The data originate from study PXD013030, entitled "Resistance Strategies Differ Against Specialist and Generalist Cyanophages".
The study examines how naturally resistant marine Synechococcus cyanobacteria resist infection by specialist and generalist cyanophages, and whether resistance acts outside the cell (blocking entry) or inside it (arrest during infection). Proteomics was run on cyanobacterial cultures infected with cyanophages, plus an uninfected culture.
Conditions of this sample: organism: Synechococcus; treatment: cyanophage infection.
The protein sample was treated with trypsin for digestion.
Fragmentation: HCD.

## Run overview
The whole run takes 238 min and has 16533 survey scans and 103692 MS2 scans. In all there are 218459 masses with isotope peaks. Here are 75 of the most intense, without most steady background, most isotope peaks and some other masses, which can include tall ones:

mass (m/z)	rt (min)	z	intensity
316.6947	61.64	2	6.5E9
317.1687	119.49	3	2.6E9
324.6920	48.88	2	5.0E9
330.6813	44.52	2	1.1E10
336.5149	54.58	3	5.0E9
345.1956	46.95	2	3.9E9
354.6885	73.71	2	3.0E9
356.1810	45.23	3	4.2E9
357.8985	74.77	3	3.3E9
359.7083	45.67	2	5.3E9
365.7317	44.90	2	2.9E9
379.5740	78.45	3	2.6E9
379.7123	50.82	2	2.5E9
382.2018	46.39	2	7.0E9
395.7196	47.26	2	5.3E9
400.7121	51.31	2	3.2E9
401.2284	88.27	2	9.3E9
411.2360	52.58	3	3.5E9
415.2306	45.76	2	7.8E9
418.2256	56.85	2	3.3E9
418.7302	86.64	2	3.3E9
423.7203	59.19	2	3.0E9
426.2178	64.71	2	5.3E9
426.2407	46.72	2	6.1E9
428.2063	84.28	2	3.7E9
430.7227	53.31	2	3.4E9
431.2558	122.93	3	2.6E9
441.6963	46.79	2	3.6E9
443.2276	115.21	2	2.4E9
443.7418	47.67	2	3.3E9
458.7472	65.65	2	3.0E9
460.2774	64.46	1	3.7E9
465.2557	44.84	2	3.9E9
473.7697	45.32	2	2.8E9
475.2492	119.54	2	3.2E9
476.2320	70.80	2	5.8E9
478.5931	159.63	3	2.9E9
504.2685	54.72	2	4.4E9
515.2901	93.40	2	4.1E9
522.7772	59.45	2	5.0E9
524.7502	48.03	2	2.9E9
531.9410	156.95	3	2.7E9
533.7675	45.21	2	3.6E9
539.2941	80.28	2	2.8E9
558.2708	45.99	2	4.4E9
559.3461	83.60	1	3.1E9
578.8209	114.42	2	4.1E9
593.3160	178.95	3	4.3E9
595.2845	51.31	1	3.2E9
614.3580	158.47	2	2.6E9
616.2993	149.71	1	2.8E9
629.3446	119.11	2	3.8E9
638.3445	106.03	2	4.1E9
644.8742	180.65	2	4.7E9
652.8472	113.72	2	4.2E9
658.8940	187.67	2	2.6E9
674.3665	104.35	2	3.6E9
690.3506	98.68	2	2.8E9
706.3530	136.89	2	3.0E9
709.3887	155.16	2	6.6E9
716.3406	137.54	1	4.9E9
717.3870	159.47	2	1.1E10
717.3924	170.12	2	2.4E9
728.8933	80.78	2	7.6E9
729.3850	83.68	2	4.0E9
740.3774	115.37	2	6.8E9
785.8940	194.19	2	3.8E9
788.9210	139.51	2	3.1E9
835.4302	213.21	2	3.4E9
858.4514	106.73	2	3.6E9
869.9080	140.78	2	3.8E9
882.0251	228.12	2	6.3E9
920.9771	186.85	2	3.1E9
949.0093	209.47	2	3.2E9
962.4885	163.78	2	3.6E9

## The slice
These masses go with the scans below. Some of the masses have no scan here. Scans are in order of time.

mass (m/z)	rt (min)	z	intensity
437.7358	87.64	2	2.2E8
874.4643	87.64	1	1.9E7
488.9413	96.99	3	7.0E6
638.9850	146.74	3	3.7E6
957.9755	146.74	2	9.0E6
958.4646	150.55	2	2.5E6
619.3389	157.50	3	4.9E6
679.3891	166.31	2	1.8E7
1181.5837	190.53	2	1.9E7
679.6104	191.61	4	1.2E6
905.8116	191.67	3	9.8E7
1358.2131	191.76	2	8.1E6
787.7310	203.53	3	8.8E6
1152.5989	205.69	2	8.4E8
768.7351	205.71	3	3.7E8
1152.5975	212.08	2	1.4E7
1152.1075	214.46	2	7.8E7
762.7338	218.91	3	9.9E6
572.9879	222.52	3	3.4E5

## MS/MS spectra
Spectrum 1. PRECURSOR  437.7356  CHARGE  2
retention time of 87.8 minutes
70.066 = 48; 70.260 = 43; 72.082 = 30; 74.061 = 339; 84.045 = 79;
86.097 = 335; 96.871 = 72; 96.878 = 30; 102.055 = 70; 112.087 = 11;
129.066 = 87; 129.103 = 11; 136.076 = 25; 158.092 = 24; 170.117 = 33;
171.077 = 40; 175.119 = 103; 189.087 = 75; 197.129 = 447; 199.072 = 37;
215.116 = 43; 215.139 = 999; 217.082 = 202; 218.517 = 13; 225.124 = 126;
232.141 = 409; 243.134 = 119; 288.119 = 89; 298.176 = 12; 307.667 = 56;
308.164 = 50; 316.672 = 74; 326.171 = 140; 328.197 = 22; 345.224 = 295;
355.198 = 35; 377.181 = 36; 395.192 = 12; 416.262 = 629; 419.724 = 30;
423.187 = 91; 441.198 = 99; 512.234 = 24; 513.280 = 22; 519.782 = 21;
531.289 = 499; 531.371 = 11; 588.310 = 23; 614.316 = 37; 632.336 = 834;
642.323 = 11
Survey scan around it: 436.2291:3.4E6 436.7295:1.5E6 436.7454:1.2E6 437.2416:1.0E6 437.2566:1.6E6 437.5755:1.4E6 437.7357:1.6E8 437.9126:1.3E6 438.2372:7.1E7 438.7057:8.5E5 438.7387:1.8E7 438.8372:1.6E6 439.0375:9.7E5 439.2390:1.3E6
Top candidate: EITDALGR [confident]
Interpreted peaks: imm(T) 74.061, imm(E-18) 84.045, imm(L/I) 86.097, a1 102.055, imm(R-17) 112.087, y1-17 158.092, y1 175.119, internal-TD-28 189.087, internal-TD-18 199.072, y2-17 215.116, a2 215.139, internal-TD 217.082, b2-18 225.124, y2 232.141, b2 243.134, internal-TDA 288.119, y6-18^2 307.667, y6^2 316.672, b3-18 326.171, y3-17 328.197, y3 345.224, y4 416.262, b4-18 441.198, b5-18 512.234, y5-18 513.280, y5 531.289, y6 632.336

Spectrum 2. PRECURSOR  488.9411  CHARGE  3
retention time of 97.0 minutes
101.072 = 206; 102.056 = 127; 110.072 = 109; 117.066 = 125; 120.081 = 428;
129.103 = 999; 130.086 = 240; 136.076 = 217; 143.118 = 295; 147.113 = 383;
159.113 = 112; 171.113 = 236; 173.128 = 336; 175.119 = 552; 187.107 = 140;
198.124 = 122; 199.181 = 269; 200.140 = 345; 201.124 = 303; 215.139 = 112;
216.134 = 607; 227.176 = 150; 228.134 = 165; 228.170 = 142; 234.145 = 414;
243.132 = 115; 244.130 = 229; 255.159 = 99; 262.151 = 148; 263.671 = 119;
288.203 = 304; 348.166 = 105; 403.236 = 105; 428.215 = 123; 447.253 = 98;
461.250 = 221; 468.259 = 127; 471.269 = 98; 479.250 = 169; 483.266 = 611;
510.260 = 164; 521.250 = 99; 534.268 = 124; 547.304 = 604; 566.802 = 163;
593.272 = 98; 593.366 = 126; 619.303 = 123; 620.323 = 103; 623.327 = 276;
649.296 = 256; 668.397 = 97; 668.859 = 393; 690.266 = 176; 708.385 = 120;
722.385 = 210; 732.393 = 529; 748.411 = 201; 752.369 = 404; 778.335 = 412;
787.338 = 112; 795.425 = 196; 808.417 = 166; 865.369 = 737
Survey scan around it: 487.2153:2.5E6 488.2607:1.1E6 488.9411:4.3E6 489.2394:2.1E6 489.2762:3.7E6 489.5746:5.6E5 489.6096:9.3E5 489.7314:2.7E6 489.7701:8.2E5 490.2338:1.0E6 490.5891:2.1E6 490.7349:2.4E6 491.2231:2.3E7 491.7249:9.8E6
Top candidate: KGIDK[Carbamidomethyl]ASDFLVSK [possible]; else KGID[Carbamidomethyl]KASDFLVSK [unlikely]
The fragments leave the site open.
Interpreted peaks (best match): imm(F) 120.081, y1-18 129.103, y1-17 130.086, y1 147.113, y4-17^2 215.139, y2-18 216.134, y2 234.145, b8-17^2 428.215, p-17^3 483.266, b9^2 510.260, b10^2 566.802, y5 593.366, y12^2 668.859, y7 795.425

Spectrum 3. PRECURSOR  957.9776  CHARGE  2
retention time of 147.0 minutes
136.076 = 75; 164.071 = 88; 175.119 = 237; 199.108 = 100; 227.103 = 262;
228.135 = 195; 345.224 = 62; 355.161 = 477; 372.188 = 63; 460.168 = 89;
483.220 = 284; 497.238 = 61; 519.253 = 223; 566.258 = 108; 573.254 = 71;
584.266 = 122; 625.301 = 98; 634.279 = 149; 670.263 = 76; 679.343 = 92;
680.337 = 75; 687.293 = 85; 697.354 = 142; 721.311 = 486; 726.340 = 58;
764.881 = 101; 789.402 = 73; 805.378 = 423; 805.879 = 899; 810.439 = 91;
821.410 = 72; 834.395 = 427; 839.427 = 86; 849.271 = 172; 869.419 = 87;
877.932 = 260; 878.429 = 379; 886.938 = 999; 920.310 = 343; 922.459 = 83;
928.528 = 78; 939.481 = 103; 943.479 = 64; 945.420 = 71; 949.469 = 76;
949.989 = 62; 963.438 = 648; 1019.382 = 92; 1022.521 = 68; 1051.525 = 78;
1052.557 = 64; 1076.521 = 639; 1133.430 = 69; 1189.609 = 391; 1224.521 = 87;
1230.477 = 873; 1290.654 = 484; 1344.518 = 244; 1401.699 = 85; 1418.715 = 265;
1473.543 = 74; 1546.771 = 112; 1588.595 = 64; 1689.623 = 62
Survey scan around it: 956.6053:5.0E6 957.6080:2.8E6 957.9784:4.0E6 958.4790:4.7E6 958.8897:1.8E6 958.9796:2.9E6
Top candidate: AAPEQQTLLELSDTNER [confident]
Interpreted peaks: y1 175.119, internal-PE-28 199.108, internal-PE 227.103, internal-PEQ 355.161, internal-DTNE 460.168, internal-PEQQ 483.220, b5 497.238, y4 519.253, internal-PEQQT 584.266, b6 625.301, y5 634.279, internal-PEQQTL 697.354, y6 721.311, b7 726.340, y13-18^2 764.881, b8-18 821.410, y7 834.395, b8 839.427, y15-18^2 877.932, y15-17^2 878.429, y15^2 886.938, y16^2 922.459, y8-18 945.420, p-17^2 949.469, y8 963.438, y9 1076.521, y10 1189.609, y11 1290.654, y12-17 1401.699, y12 1418.715, y13 1546.771

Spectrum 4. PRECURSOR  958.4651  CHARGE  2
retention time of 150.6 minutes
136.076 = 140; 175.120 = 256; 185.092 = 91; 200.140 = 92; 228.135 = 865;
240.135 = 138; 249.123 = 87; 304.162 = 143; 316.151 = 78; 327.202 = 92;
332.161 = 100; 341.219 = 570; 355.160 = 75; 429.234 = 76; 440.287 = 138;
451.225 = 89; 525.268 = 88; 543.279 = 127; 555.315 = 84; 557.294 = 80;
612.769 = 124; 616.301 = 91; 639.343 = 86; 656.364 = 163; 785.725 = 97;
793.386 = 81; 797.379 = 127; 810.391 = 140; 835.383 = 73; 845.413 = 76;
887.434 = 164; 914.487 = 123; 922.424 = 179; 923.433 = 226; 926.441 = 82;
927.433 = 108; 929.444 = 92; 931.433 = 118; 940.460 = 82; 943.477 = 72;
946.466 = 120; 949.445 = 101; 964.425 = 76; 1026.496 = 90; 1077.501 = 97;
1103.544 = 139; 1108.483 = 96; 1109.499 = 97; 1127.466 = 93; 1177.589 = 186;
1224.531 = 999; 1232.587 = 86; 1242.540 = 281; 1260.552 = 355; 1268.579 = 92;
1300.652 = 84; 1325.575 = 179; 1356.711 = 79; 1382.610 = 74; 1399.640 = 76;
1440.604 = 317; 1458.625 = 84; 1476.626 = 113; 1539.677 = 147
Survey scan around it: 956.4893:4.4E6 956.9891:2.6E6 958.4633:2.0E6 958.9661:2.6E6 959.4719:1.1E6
Compared with scan 3, the neutral mass is about 0.97 Da heavier. The peaks in common include that scan's y1. Moved by the same mass, divided by the ion's charge: scan 3's y7 to 835.383, y8 to 964.425, y9 to 1077.501, y15^2 to 887.434.
Top candidate: AAPEQQTLLELSDTN[Deamidated]ER [likely]
Interpreted peaks: y1 175.120, b3 240.135, y2 304.162, y7 835.383, y15^2 887.434, y8 964.425, y9 1077.501

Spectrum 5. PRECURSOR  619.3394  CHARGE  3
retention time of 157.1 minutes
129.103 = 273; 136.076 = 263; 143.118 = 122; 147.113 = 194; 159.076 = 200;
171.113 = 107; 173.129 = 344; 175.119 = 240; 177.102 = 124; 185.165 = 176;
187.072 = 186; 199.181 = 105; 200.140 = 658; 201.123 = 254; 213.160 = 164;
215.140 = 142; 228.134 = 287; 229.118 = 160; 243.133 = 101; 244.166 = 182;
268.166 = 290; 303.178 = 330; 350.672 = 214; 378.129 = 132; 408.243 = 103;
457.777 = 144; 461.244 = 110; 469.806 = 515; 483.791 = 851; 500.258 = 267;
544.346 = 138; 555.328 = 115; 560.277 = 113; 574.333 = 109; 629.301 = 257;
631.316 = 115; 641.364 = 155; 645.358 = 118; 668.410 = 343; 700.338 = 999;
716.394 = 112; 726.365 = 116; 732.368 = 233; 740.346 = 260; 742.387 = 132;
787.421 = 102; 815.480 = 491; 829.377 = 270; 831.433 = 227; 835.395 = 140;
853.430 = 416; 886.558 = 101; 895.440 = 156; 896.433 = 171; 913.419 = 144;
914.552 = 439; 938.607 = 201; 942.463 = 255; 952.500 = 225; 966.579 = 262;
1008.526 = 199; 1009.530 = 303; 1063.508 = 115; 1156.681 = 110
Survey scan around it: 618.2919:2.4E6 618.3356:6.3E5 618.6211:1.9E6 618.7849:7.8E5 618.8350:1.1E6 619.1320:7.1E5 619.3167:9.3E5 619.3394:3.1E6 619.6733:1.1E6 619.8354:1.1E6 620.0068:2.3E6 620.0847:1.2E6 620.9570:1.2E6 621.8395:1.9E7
Top candidate: RLPSTLFVIEPQGDQR [confident]
Interpreted peaks: y1 175.119, y2 303.178, y6^2 350.672, b7^2 408.243, b8^2 457.777, b5 555.328, internal-PSTLFV 645.358, b6 668.410, y6 700.338, b7 815.480, y7 829.377, b8 914.552, y8 942.463, b10 1156.681

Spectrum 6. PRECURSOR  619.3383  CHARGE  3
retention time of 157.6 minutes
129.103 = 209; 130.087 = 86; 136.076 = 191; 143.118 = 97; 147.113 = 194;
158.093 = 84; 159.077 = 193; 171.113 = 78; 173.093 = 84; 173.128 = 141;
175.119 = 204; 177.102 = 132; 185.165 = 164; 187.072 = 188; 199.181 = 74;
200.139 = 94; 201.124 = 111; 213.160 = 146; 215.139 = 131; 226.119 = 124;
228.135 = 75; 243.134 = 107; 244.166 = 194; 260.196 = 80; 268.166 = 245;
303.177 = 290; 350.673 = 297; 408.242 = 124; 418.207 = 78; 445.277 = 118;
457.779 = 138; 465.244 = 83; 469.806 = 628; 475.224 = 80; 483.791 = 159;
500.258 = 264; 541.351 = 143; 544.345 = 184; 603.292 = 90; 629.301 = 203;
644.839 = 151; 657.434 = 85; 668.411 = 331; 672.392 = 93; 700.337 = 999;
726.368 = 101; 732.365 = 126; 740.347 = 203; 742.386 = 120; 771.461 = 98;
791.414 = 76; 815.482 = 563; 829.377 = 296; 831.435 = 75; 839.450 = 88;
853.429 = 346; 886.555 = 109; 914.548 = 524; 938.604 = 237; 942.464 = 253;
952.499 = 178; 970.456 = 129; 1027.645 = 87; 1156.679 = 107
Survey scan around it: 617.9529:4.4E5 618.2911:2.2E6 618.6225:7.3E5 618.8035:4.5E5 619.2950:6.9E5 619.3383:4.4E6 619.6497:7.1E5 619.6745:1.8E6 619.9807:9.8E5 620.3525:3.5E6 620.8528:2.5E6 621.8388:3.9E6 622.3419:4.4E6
The same precursor as scan 5 and at about the same time. Shared peaks include that scan's b8^2, b10, y1, y2, y6, y6^2, y7 and y8.
Top candidate: RLPSTLFVIEPQGDQR [confident]
Interpreted peaks: y1-17 158.093, y1 175.119, y2 303.177, y6^2 350.673, b7^2 408.242, y3 418.207, b8^2 457.779, y4 475.224, y5 603.292, b6 668.411, y6 700.337, b7 815.482, y7 829.377, a8 886.555, b8 914.548, y8 942.464, b9 1027.645, b10 1156.679

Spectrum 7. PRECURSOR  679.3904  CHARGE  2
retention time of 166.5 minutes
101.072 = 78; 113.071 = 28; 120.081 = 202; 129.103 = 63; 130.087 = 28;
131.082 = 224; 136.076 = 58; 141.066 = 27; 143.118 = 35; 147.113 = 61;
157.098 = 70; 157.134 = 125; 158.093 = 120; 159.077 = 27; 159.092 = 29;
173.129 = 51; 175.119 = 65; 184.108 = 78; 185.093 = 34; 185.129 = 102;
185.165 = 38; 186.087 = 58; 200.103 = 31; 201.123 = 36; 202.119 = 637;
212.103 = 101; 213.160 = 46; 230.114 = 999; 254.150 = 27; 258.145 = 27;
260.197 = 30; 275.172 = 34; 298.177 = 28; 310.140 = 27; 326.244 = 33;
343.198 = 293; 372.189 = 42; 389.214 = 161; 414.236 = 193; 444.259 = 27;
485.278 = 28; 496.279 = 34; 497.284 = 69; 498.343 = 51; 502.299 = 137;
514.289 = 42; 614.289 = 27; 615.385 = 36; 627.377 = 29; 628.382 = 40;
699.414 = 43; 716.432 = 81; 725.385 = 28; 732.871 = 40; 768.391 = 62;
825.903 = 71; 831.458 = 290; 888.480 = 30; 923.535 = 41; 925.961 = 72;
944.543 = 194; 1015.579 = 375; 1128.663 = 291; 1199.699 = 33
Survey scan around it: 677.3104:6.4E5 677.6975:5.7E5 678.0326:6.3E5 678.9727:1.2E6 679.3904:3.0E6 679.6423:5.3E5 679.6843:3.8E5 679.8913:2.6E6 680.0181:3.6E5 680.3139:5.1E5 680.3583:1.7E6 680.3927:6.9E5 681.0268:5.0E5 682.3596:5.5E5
Top candidate: [Carbamidomethyl]-TAIAIDTILNQK [likely]; else [Carbamidomethyl]-TAIAIDTIINQK [unlikely]
The sequence fits with Ile and with Leu.
Interpreted peaks (best match): imm(Q) 101.072, y1-18 129.103, y1-17 130.087, a1 131.082, y1 147.113, internal-AI-28 157.134, b1 159.077, internal-AI 185.129, a2 202.119, b2-18 212.103, b2 230.114, y2-17 258.145, y2 275.172, b3 343.198, y3-17 372.189, y3 389.214, b4 414.236, y4 502.299, y5 615.385, y6 716.432, b7-18 725.385, y7 831.458, y8 944.543, y9 1015.579, y10 1128.663, y11 1199.699

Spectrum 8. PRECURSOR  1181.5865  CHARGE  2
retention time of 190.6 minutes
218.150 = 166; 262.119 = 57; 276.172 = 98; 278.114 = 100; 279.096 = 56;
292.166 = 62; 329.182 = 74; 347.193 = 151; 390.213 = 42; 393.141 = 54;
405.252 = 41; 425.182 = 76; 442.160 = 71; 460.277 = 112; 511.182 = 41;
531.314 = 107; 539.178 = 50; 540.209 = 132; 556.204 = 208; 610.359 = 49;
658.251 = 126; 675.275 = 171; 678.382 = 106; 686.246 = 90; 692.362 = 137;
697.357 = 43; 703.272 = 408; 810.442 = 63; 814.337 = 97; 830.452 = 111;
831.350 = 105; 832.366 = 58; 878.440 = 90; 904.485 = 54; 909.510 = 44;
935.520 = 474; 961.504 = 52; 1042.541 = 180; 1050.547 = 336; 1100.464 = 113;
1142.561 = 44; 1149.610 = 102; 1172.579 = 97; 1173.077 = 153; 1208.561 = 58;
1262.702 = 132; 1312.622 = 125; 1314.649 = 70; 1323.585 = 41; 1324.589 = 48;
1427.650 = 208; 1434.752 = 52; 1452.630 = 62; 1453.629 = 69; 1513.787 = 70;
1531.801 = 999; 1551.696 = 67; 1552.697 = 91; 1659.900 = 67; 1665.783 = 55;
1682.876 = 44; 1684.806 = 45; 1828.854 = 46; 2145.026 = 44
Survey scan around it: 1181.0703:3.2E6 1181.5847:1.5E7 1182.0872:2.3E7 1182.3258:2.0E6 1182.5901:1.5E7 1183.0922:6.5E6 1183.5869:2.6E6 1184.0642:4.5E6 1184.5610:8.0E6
Top candidate: YDYNFKPGDIVN[Deamidated]GTVFALEAK [confident]
Interpreted peaks: y2 218.150, internal-NF 262.119, internal-FK 276.172, internal-YN 278.114, b2 279.096, y3-18 329.182, y3 347.193, internal-NFK 390.213, internal-DYN 393.141, internal-YNF 425.182, b3 442.160, y4 460.277, y5 531.314, b4-17 539.178, internal-DYNF 540.209, b4 556.204, a5 675.275, y6 678.382, b5-17 686.246, b5 703.272, b6-17 814.337, y16^2 830.452, y9 935.520, y19^2 1042.541, y10 1050.547, b9 1100.464, y11 1149.610, p-18^2 1172.579, p-17^2 1173.077, y12 1262.702, b11 1312.622, b12 1427.650, y14 1434.752, y15-18 1513.787, y15 1531.801, y16 1659.900, b19 2145.026

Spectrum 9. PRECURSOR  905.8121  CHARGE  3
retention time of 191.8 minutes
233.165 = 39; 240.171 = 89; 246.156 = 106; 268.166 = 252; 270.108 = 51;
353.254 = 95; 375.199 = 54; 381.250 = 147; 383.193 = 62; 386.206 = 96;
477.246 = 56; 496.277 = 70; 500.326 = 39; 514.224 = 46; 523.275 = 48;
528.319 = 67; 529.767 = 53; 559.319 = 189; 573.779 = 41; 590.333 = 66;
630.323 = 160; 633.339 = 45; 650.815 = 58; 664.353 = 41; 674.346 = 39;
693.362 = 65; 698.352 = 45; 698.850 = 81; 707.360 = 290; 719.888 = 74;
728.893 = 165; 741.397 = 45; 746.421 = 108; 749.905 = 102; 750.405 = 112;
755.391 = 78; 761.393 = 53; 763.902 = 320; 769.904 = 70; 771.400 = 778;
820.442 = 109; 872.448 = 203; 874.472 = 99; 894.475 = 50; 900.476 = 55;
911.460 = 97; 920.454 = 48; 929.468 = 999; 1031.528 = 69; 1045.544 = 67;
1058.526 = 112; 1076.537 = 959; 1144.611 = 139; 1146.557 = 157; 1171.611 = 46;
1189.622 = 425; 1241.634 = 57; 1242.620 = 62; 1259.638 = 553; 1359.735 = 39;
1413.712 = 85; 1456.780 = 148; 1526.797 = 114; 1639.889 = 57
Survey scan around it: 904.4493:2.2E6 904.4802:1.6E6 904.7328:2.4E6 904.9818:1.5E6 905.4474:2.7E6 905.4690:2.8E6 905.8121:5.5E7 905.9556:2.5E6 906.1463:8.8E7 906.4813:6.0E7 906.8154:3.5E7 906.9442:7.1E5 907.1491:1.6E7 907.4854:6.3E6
Top candidate: LPEHIGVQGNVDPGLLFGTPDAIEAR [confident]
Interpreted peaks: y2 246.156, internal-PGL 268.166, internal-DPG 270.108, y3 375.199, internal-PGLL 381.250, internal-DPGL 383.193, y7^2 386.206, b4 477.246, b10^2 523.275, internal-PGLLF 528.319, y10-18^2 529.767, y5 559.319, b5 590.333, b12^2 630.323, internal-PEHIGV 633.339, y6 674.346, b14-18^2 698.352, b14-17^2 698.850, b14^2 707.360, y14-18^2 719.888, y14^2 728.893, b7 746.421, b15-17^2 755.391, b15^2 763.902, y7 771.400, b16^2 820.442, y8 872.448, b8 874.472, y9-18 911.460, y9 929.468, b10 1045.544, y10-18 1058.526, y10 1076.537, b11 1144.611, y11-18 1171.611, y11 1189.622, b12-18 1241.634, b12-17 1242.620, b12 1259.638, y13 1359.735, b14 1413.712, y14 1456.780, b15 1526.797, b16 1639.889

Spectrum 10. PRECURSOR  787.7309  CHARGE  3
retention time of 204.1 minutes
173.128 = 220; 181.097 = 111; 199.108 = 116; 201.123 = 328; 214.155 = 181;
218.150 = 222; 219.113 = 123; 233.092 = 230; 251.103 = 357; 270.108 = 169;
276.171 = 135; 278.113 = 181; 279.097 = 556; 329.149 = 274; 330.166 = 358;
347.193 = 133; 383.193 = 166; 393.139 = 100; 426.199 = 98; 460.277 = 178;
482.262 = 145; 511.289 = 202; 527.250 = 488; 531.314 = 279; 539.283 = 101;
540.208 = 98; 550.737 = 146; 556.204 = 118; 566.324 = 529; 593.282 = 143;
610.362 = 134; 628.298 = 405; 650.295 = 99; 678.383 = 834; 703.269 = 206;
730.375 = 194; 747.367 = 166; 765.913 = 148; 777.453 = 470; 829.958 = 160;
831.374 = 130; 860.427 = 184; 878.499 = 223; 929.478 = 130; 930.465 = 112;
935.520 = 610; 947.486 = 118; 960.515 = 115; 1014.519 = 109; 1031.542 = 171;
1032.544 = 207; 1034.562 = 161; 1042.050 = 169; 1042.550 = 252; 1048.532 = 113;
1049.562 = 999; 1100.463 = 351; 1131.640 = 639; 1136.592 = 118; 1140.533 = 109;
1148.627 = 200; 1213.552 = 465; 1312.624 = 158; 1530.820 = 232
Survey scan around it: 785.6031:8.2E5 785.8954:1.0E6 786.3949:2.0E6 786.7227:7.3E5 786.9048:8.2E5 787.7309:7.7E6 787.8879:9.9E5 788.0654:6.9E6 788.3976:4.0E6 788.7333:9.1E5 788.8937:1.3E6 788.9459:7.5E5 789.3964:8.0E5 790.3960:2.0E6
Compared with scan 8, this peptide measures about 0.99 Da lighter. The peaks in common include that scan's b9, b11, y2, y3, y4, y5, y6 and y9. Moved by the same mass, divided by the ion's charge: scan 8's y10 to 1049.562, y11 to 1148.627, y15 to 1530.820, y16^2 to 829.958, y19^2 to 1042.050.
Top candidate: YDYNFKPGDIVNGTVFALEAK [confident]
Interpreted peaks: y2-17 201.123, y2 218.150, internal-FA 219.113, a2 251.103, internal-PGD 270.108, internal-FK 276.171, internal-YN 278.113, b2 279.097, y3-17 330.166, y3 347.193, internal-PGDI 383.193, internal-DYN 393.139, y4 460.277, internal-PGDIV 482.262, y5 531.314, internal-DYNF 540.208, b9^2 550.737, b4 556.204, y6 678.383, b5 703.269, y15^2 765.913, y7 777.453, y16^2 829.958, b6 831.374, y8 878.499, y9 935.520, y18^2 960.515, y10-17 1032.544, y19^2 1042.050, y19^2 M+1 1042.550, y10 1049.562, b9 1100.463, y11 1148.627, b10 1213.552, b11 1312.624, y15 1530.820

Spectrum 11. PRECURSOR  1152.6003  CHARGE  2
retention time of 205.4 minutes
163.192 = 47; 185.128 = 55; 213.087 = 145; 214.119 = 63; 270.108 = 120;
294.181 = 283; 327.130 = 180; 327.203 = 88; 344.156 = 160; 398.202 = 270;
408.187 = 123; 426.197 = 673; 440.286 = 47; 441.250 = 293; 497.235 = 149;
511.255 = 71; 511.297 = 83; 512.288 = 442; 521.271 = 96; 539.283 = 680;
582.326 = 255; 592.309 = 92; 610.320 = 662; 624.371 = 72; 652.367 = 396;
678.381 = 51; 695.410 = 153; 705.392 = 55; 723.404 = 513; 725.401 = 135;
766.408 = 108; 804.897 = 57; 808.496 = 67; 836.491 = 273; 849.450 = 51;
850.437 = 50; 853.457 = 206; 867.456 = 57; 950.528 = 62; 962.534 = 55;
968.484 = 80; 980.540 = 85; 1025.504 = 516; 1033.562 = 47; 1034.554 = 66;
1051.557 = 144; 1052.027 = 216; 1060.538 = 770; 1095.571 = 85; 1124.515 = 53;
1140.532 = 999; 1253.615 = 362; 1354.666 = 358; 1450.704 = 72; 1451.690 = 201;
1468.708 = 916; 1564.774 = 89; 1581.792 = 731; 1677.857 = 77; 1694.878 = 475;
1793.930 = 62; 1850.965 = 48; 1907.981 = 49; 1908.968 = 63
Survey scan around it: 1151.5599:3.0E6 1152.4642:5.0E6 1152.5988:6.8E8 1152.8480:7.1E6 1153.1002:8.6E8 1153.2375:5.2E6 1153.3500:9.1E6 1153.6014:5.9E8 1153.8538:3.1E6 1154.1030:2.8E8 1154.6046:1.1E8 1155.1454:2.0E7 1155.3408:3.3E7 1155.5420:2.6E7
Top candidate: ALPDGGVIINTLN[Deamidated]GDQNVAFFK [confident]
Interpreted peaks: b2 185.128, internal-PD 213.087, internal-NV 214.119, internal-PDG 270.108, y2 294.181, internal-PDGG 327.130, internal-GGVI 327.203, internal-PDGGV 426.197, internal-VIIN 440.286, y3 441.250, b6 511.255, y4 512.288, internal-PDGGVI 539.283, a7 582.326, b7-18 592.309, b7 610.320, a8 695.410, b8-18 705.392, b8 723.404, y6 725.401, a9 808.496, b9 836.491, y7 853.457, b10 950.528, y8 968.484, y9 1025.504, b11-18 1033.562, b11-17 1034.554, y20-17^2 1052.027, y20^2 1060.538, y10 1140.532, y11 1253.615, y12 1354.666, y13-18 1450.704, y13-17 1451.690, y13 1468.708, y14-17 1564.774, y14 1581.792, y15-17 1677.857, y15 1694.878, y16 1793.930, y17 1850.965, y18 1907.981

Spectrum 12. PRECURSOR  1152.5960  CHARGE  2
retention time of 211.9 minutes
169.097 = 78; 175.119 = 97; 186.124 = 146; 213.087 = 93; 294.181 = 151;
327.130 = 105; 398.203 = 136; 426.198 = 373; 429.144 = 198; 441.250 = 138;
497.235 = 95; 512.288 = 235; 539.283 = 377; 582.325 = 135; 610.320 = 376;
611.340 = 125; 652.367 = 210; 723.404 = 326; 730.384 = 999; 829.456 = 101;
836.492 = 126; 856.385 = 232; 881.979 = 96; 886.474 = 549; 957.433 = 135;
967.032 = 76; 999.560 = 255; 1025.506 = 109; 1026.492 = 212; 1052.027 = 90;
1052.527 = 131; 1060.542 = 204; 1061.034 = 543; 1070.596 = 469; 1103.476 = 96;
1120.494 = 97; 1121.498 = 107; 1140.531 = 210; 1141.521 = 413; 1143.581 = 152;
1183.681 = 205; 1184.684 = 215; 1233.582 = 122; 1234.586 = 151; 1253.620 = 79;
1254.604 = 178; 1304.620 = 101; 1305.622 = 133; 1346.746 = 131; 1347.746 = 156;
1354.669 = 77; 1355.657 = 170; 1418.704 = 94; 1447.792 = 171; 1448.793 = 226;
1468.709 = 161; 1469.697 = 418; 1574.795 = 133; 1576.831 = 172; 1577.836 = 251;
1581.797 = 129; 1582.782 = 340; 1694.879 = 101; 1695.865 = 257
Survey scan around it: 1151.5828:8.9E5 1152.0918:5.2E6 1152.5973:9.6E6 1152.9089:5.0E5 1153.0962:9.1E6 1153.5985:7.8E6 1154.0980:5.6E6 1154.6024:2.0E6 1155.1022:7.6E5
Same precursor as scan 11, but 7 min later. Recurring here: scan 11's y9, y10, y11, y12, y13, y14, y15 and y20^2.
Top candidate: ALPDGGVIINTLN[Deamidated]GDQNVAFFK [likely]; else ALPDGGVIINTLNGDQN[Deamidated]VAFFK [unlikely]
The fragments leave the site open.
Interpreted peaks (best match): y2 294.181, internal-PDGG 327.130, internal-PDGGV 426.198, y3 441.250, y4 512.288, internal-PDGGVI 539.283, a7 582.325, b7 610.320, b8 723.404, b9 836.492, y9 1025.506, y20-17^2 1052.027, y20-17^2 M+1 1052.527, y20^2 1060.542, y10 1140.531, y11 1253.620, y12 1354.669, y13 1468.709, y14 1581.797, y15 1694.879

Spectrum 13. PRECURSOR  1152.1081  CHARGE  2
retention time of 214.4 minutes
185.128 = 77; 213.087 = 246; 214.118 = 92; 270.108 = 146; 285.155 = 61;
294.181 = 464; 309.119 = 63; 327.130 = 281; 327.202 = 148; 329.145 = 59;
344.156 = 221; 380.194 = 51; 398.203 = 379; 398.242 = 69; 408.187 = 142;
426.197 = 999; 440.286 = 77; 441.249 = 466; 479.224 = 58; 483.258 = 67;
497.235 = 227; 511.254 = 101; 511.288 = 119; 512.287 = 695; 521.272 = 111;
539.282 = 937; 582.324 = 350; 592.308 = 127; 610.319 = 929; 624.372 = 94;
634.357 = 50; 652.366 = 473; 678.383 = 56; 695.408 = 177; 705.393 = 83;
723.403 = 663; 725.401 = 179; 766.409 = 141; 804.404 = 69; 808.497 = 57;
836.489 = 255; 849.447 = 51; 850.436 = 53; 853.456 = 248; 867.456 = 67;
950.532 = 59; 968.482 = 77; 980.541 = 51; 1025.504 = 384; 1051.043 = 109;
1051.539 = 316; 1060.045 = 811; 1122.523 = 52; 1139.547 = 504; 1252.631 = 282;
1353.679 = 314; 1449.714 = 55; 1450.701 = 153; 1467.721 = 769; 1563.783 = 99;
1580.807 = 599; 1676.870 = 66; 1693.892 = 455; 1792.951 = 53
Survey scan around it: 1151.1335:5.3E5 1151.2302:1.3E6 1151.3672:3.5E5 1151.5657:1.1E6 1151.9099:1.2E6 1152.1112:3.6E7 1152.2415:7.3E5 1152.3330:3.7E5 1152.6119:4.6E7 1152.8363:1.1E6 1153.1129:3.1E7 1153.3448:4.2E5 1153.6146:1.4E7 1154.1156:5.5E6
Compared with scan 11, the neutral mass is about 0.98 Da lighter. Recurring here: that scan's b10, y2, y3, y4, y6, y7, y8 and y9. Shifted by that mass: that scan's y10 to 1139.547, y11 to 1252.631, y12 to 1353.679, y13 to 1467.721, y14 to 1580.807.
Top candidate: ALPDGGVIINTLNGDQNVAFFK [confident]
Interpreted peaks: b2 185.128, internal-PD 213.087, internal-NV 214.118, internal-PDG 270.108, internal-LNG 285.155, y2 294.181, internal-PDGG 327.130, internal-GGVI 327.202, internal-DGGV 329.145, internal-PDGGV 426.197, internal-VIIN 440.286, y3 441.249, a6 483.258, b6 511.254, y4 512.287, internal-PDGGVI 539.282, a7 582.324, b7-18 592.308, b7 610.319, a8 695.408, b8-18 705.393, b8 723.403, y6 725.401, a9 808.497, b9 836.489, y7 853.456, b10 950.532, y8 968.482, y9 1025.504, y20-18^2 1051.043, y20-17^2 1051.539, y20^2 1060.045, y10-17 1122.523, y10 1139.547, y11 1252.631, y12 1353.679, y13-18 1449.714, y13-17 1450.701, y13 1467.721, y14-17 1563.783, y14 1580.807, y15-17 1676.870, y15 1693.892, y16 1792.951

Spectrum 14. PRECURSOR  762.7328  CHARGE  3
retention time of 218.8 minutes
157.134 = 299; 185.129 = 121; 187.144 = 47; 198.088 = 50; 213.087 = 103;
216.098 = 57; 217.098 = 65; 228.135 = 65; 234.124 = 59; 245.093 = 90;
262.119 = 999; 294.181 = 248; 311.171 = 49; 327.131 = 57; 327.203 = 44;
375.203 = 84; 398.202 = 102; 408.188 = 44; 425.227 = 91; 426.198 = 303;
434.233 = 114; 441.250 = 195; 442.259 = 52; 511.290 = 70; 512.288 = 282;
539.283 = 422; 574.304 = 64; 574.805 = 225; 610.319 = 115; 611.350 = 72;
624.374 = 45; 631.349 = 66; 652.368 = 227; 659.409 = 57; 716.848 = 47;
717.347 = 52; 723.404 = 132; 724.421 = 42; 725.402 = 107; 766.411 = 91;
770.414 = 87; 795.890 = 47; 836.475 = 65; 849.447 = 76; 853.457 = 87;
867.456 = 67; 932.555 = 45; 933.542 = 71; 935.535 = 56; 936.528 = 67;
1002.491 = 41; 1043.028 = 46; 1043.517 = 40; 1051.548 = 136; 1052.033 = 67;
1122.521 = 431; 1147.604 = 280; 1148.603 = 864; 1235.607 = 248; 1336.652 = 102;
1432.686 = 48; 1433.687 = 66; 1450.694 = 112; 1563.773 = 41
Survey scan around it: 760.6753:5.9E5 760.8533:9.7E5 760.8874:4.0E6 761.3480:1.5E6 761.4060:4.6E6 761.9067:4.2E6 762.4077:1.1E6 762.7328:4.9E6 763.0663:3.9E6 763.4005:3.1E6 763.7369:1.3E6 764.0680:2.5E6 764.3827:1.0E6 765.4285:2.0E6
Relative to scan 13, this peptide measures about 17.03 Da lighter. The peaks in common include that scan's b2, b7, b8, y2, y3, y4, y6 and y7. Shifted by that mass: scan 13's y10 to 1122.521, y11 to 1235.607, y12 to 1336.652, y13 to 1450.694, y14 to 1563.773.
Top candidate: ALPDGGVIINTLN[Ammonia-loss]GDQNVAFFK [likely]
Interpreted peaks: a2 157.134, b2 185.129, y2 294.181, internal-PDGG 327.131, internal-GGVI 327.203, internal-NTLN[Ammonia-loss] 426.198, y3 441.250, y4 512.288, internal-PDGGVI 539.283, b7 610.319, y5 611.350, y13-18^2 716.848, y13-18^2 M+1 717.347, b8 723.404, y6 725.402, y7 853.457, y20-17^2 1043.028, y10 1122.521, y11 1235.607, y12 1336.652, y13-18 1432.686, y13-18 M+1 1433.687, y13 1450.694, y14 1563.773

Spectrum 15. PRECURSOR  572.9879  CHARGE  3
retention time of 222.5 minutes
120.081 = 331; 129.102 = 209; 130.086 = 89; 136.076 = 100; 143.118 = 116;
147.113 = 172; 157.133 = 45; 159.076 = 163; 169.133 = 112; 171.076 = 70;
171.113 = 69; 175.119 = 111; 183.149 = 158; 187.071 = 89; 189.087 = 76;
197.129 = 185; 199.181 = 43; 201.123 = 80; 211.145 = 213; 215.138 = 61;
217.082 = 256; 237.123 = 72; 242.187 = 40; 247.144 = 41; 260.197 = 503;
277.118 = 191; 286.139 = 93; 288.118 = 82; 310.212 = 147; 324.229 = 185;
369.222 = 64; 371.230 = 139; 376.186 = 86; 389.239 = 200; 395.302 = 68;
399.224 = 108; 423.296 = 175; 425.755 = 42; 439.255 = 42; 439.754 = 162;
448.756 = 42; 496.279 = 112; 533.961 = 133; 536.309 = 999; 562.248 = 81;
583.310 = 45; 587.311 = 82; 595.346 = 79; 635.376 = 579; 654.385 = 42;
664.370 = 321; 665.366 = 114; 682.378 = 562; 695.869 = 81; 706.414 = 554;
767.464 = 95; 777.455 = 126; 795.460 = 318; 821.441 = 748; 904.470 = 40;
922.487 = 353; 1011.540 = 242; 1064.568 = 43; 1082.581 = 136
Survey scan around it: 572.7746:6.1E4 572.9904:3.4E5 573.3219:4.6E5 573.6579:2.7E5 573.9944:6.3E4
Top candidate: VPLLN[Deamidated]GSLTDAVFELK [probable]
Interpreted peaks: imm(F) 120.081, y1-18 129.102, y1-17 130.086, internal-AV-28 143.118, y1 147.113, internal-DA-28 159.076, a2 169.133, internal-AV 171.113, internal-PL-28 183.149, internal-DA 187.071, internal-TD-28 189.087, b2 197.129, internal-SL 201.123, internal-PL 211.145, internal-LT 215.138, internal-TD 217.082, y2-18 242.187, internal-VF 247.144, y2 260.197, internal-FE 277.118, internal-LN[Deamidated]G 286.139, internal-TDA 288.118, b3 310.212, internal-PLL 324.229, y3-18 371.230, internal-VFE 376.186, y3 389.239, a4 395.302, internal-LLN[Deamidated]G 399.224, b4 423.296, internal-PLLN[Deamidated] 439.255, internal-PLLN[Deamidated]G 496.279, y4 536.309, internal-PLLN[Deamidated]GS 583.310, b6 595.346, y5 635.376, a7 654.385, b7-18 664.370, b7 682.378, y6 706.414, a8 767.464, b8-18 777.455, b8 795.460, y7 821.441, y8 922.487, b10 1011.540, b11-18 1064.568, b11 1082.581

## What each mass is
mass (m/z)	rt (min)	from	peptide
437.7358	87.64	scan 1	EITDALGR
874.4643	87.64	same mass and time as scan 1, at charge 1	EITDALGR
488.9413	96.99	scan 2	KGIDK[Carbamidomethyl]ASDFLVSK (uncertain)
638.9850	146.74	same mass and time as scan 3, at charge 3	AAPEQQTLLELSDTNER
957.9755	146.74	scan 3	AAPEQQTLLELSDTNER
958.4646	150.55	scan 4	AAPEQQTLLELSDTN[Deamidated]ER (uncertain)
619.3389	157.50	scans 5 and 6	RLPSTLFVIEPQGDQR
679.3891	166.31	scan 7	[Carbamidomethyl]-TAIAIDTILNQK (I or L uncertain)
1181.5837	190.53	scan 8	YDYNFKPGDIVN[Deamidated]GTVFALEAK
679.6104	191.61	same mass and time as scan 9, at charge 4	LPEHIGVQGNVDPGLLFGTPDAIEAR
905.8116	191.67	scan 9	LPEHIGVQGNVDPGLLFGTPDAIEAR
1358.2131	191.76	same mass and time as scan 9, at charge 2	LPEHIGVQGNVDPGLLFGTPDAIEAR
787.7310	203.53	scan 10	YDYNFKPGDIVNGTVFALEAK
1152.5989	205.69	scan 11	ALPDGGVIINTLN[Deamidated]GDQNVAFFK
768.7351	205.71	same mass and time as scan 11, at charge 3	ALPDGGVIINTLN[Deamidated]GDQNVAFFK
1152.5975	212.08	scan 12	ALPDGGVIINTLN[Deamidated]GDQNVAFFK (site uncertain)
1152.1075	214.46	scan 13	ALPDGGVIINTLNGDQNVAFFK
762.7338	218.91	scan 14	ALPDGGVIINTLN[Ammonia-loss]GDQNVAFFK (uncertain)
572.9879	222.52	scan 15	VPLLN[Deamidated]GSLTDAVFELK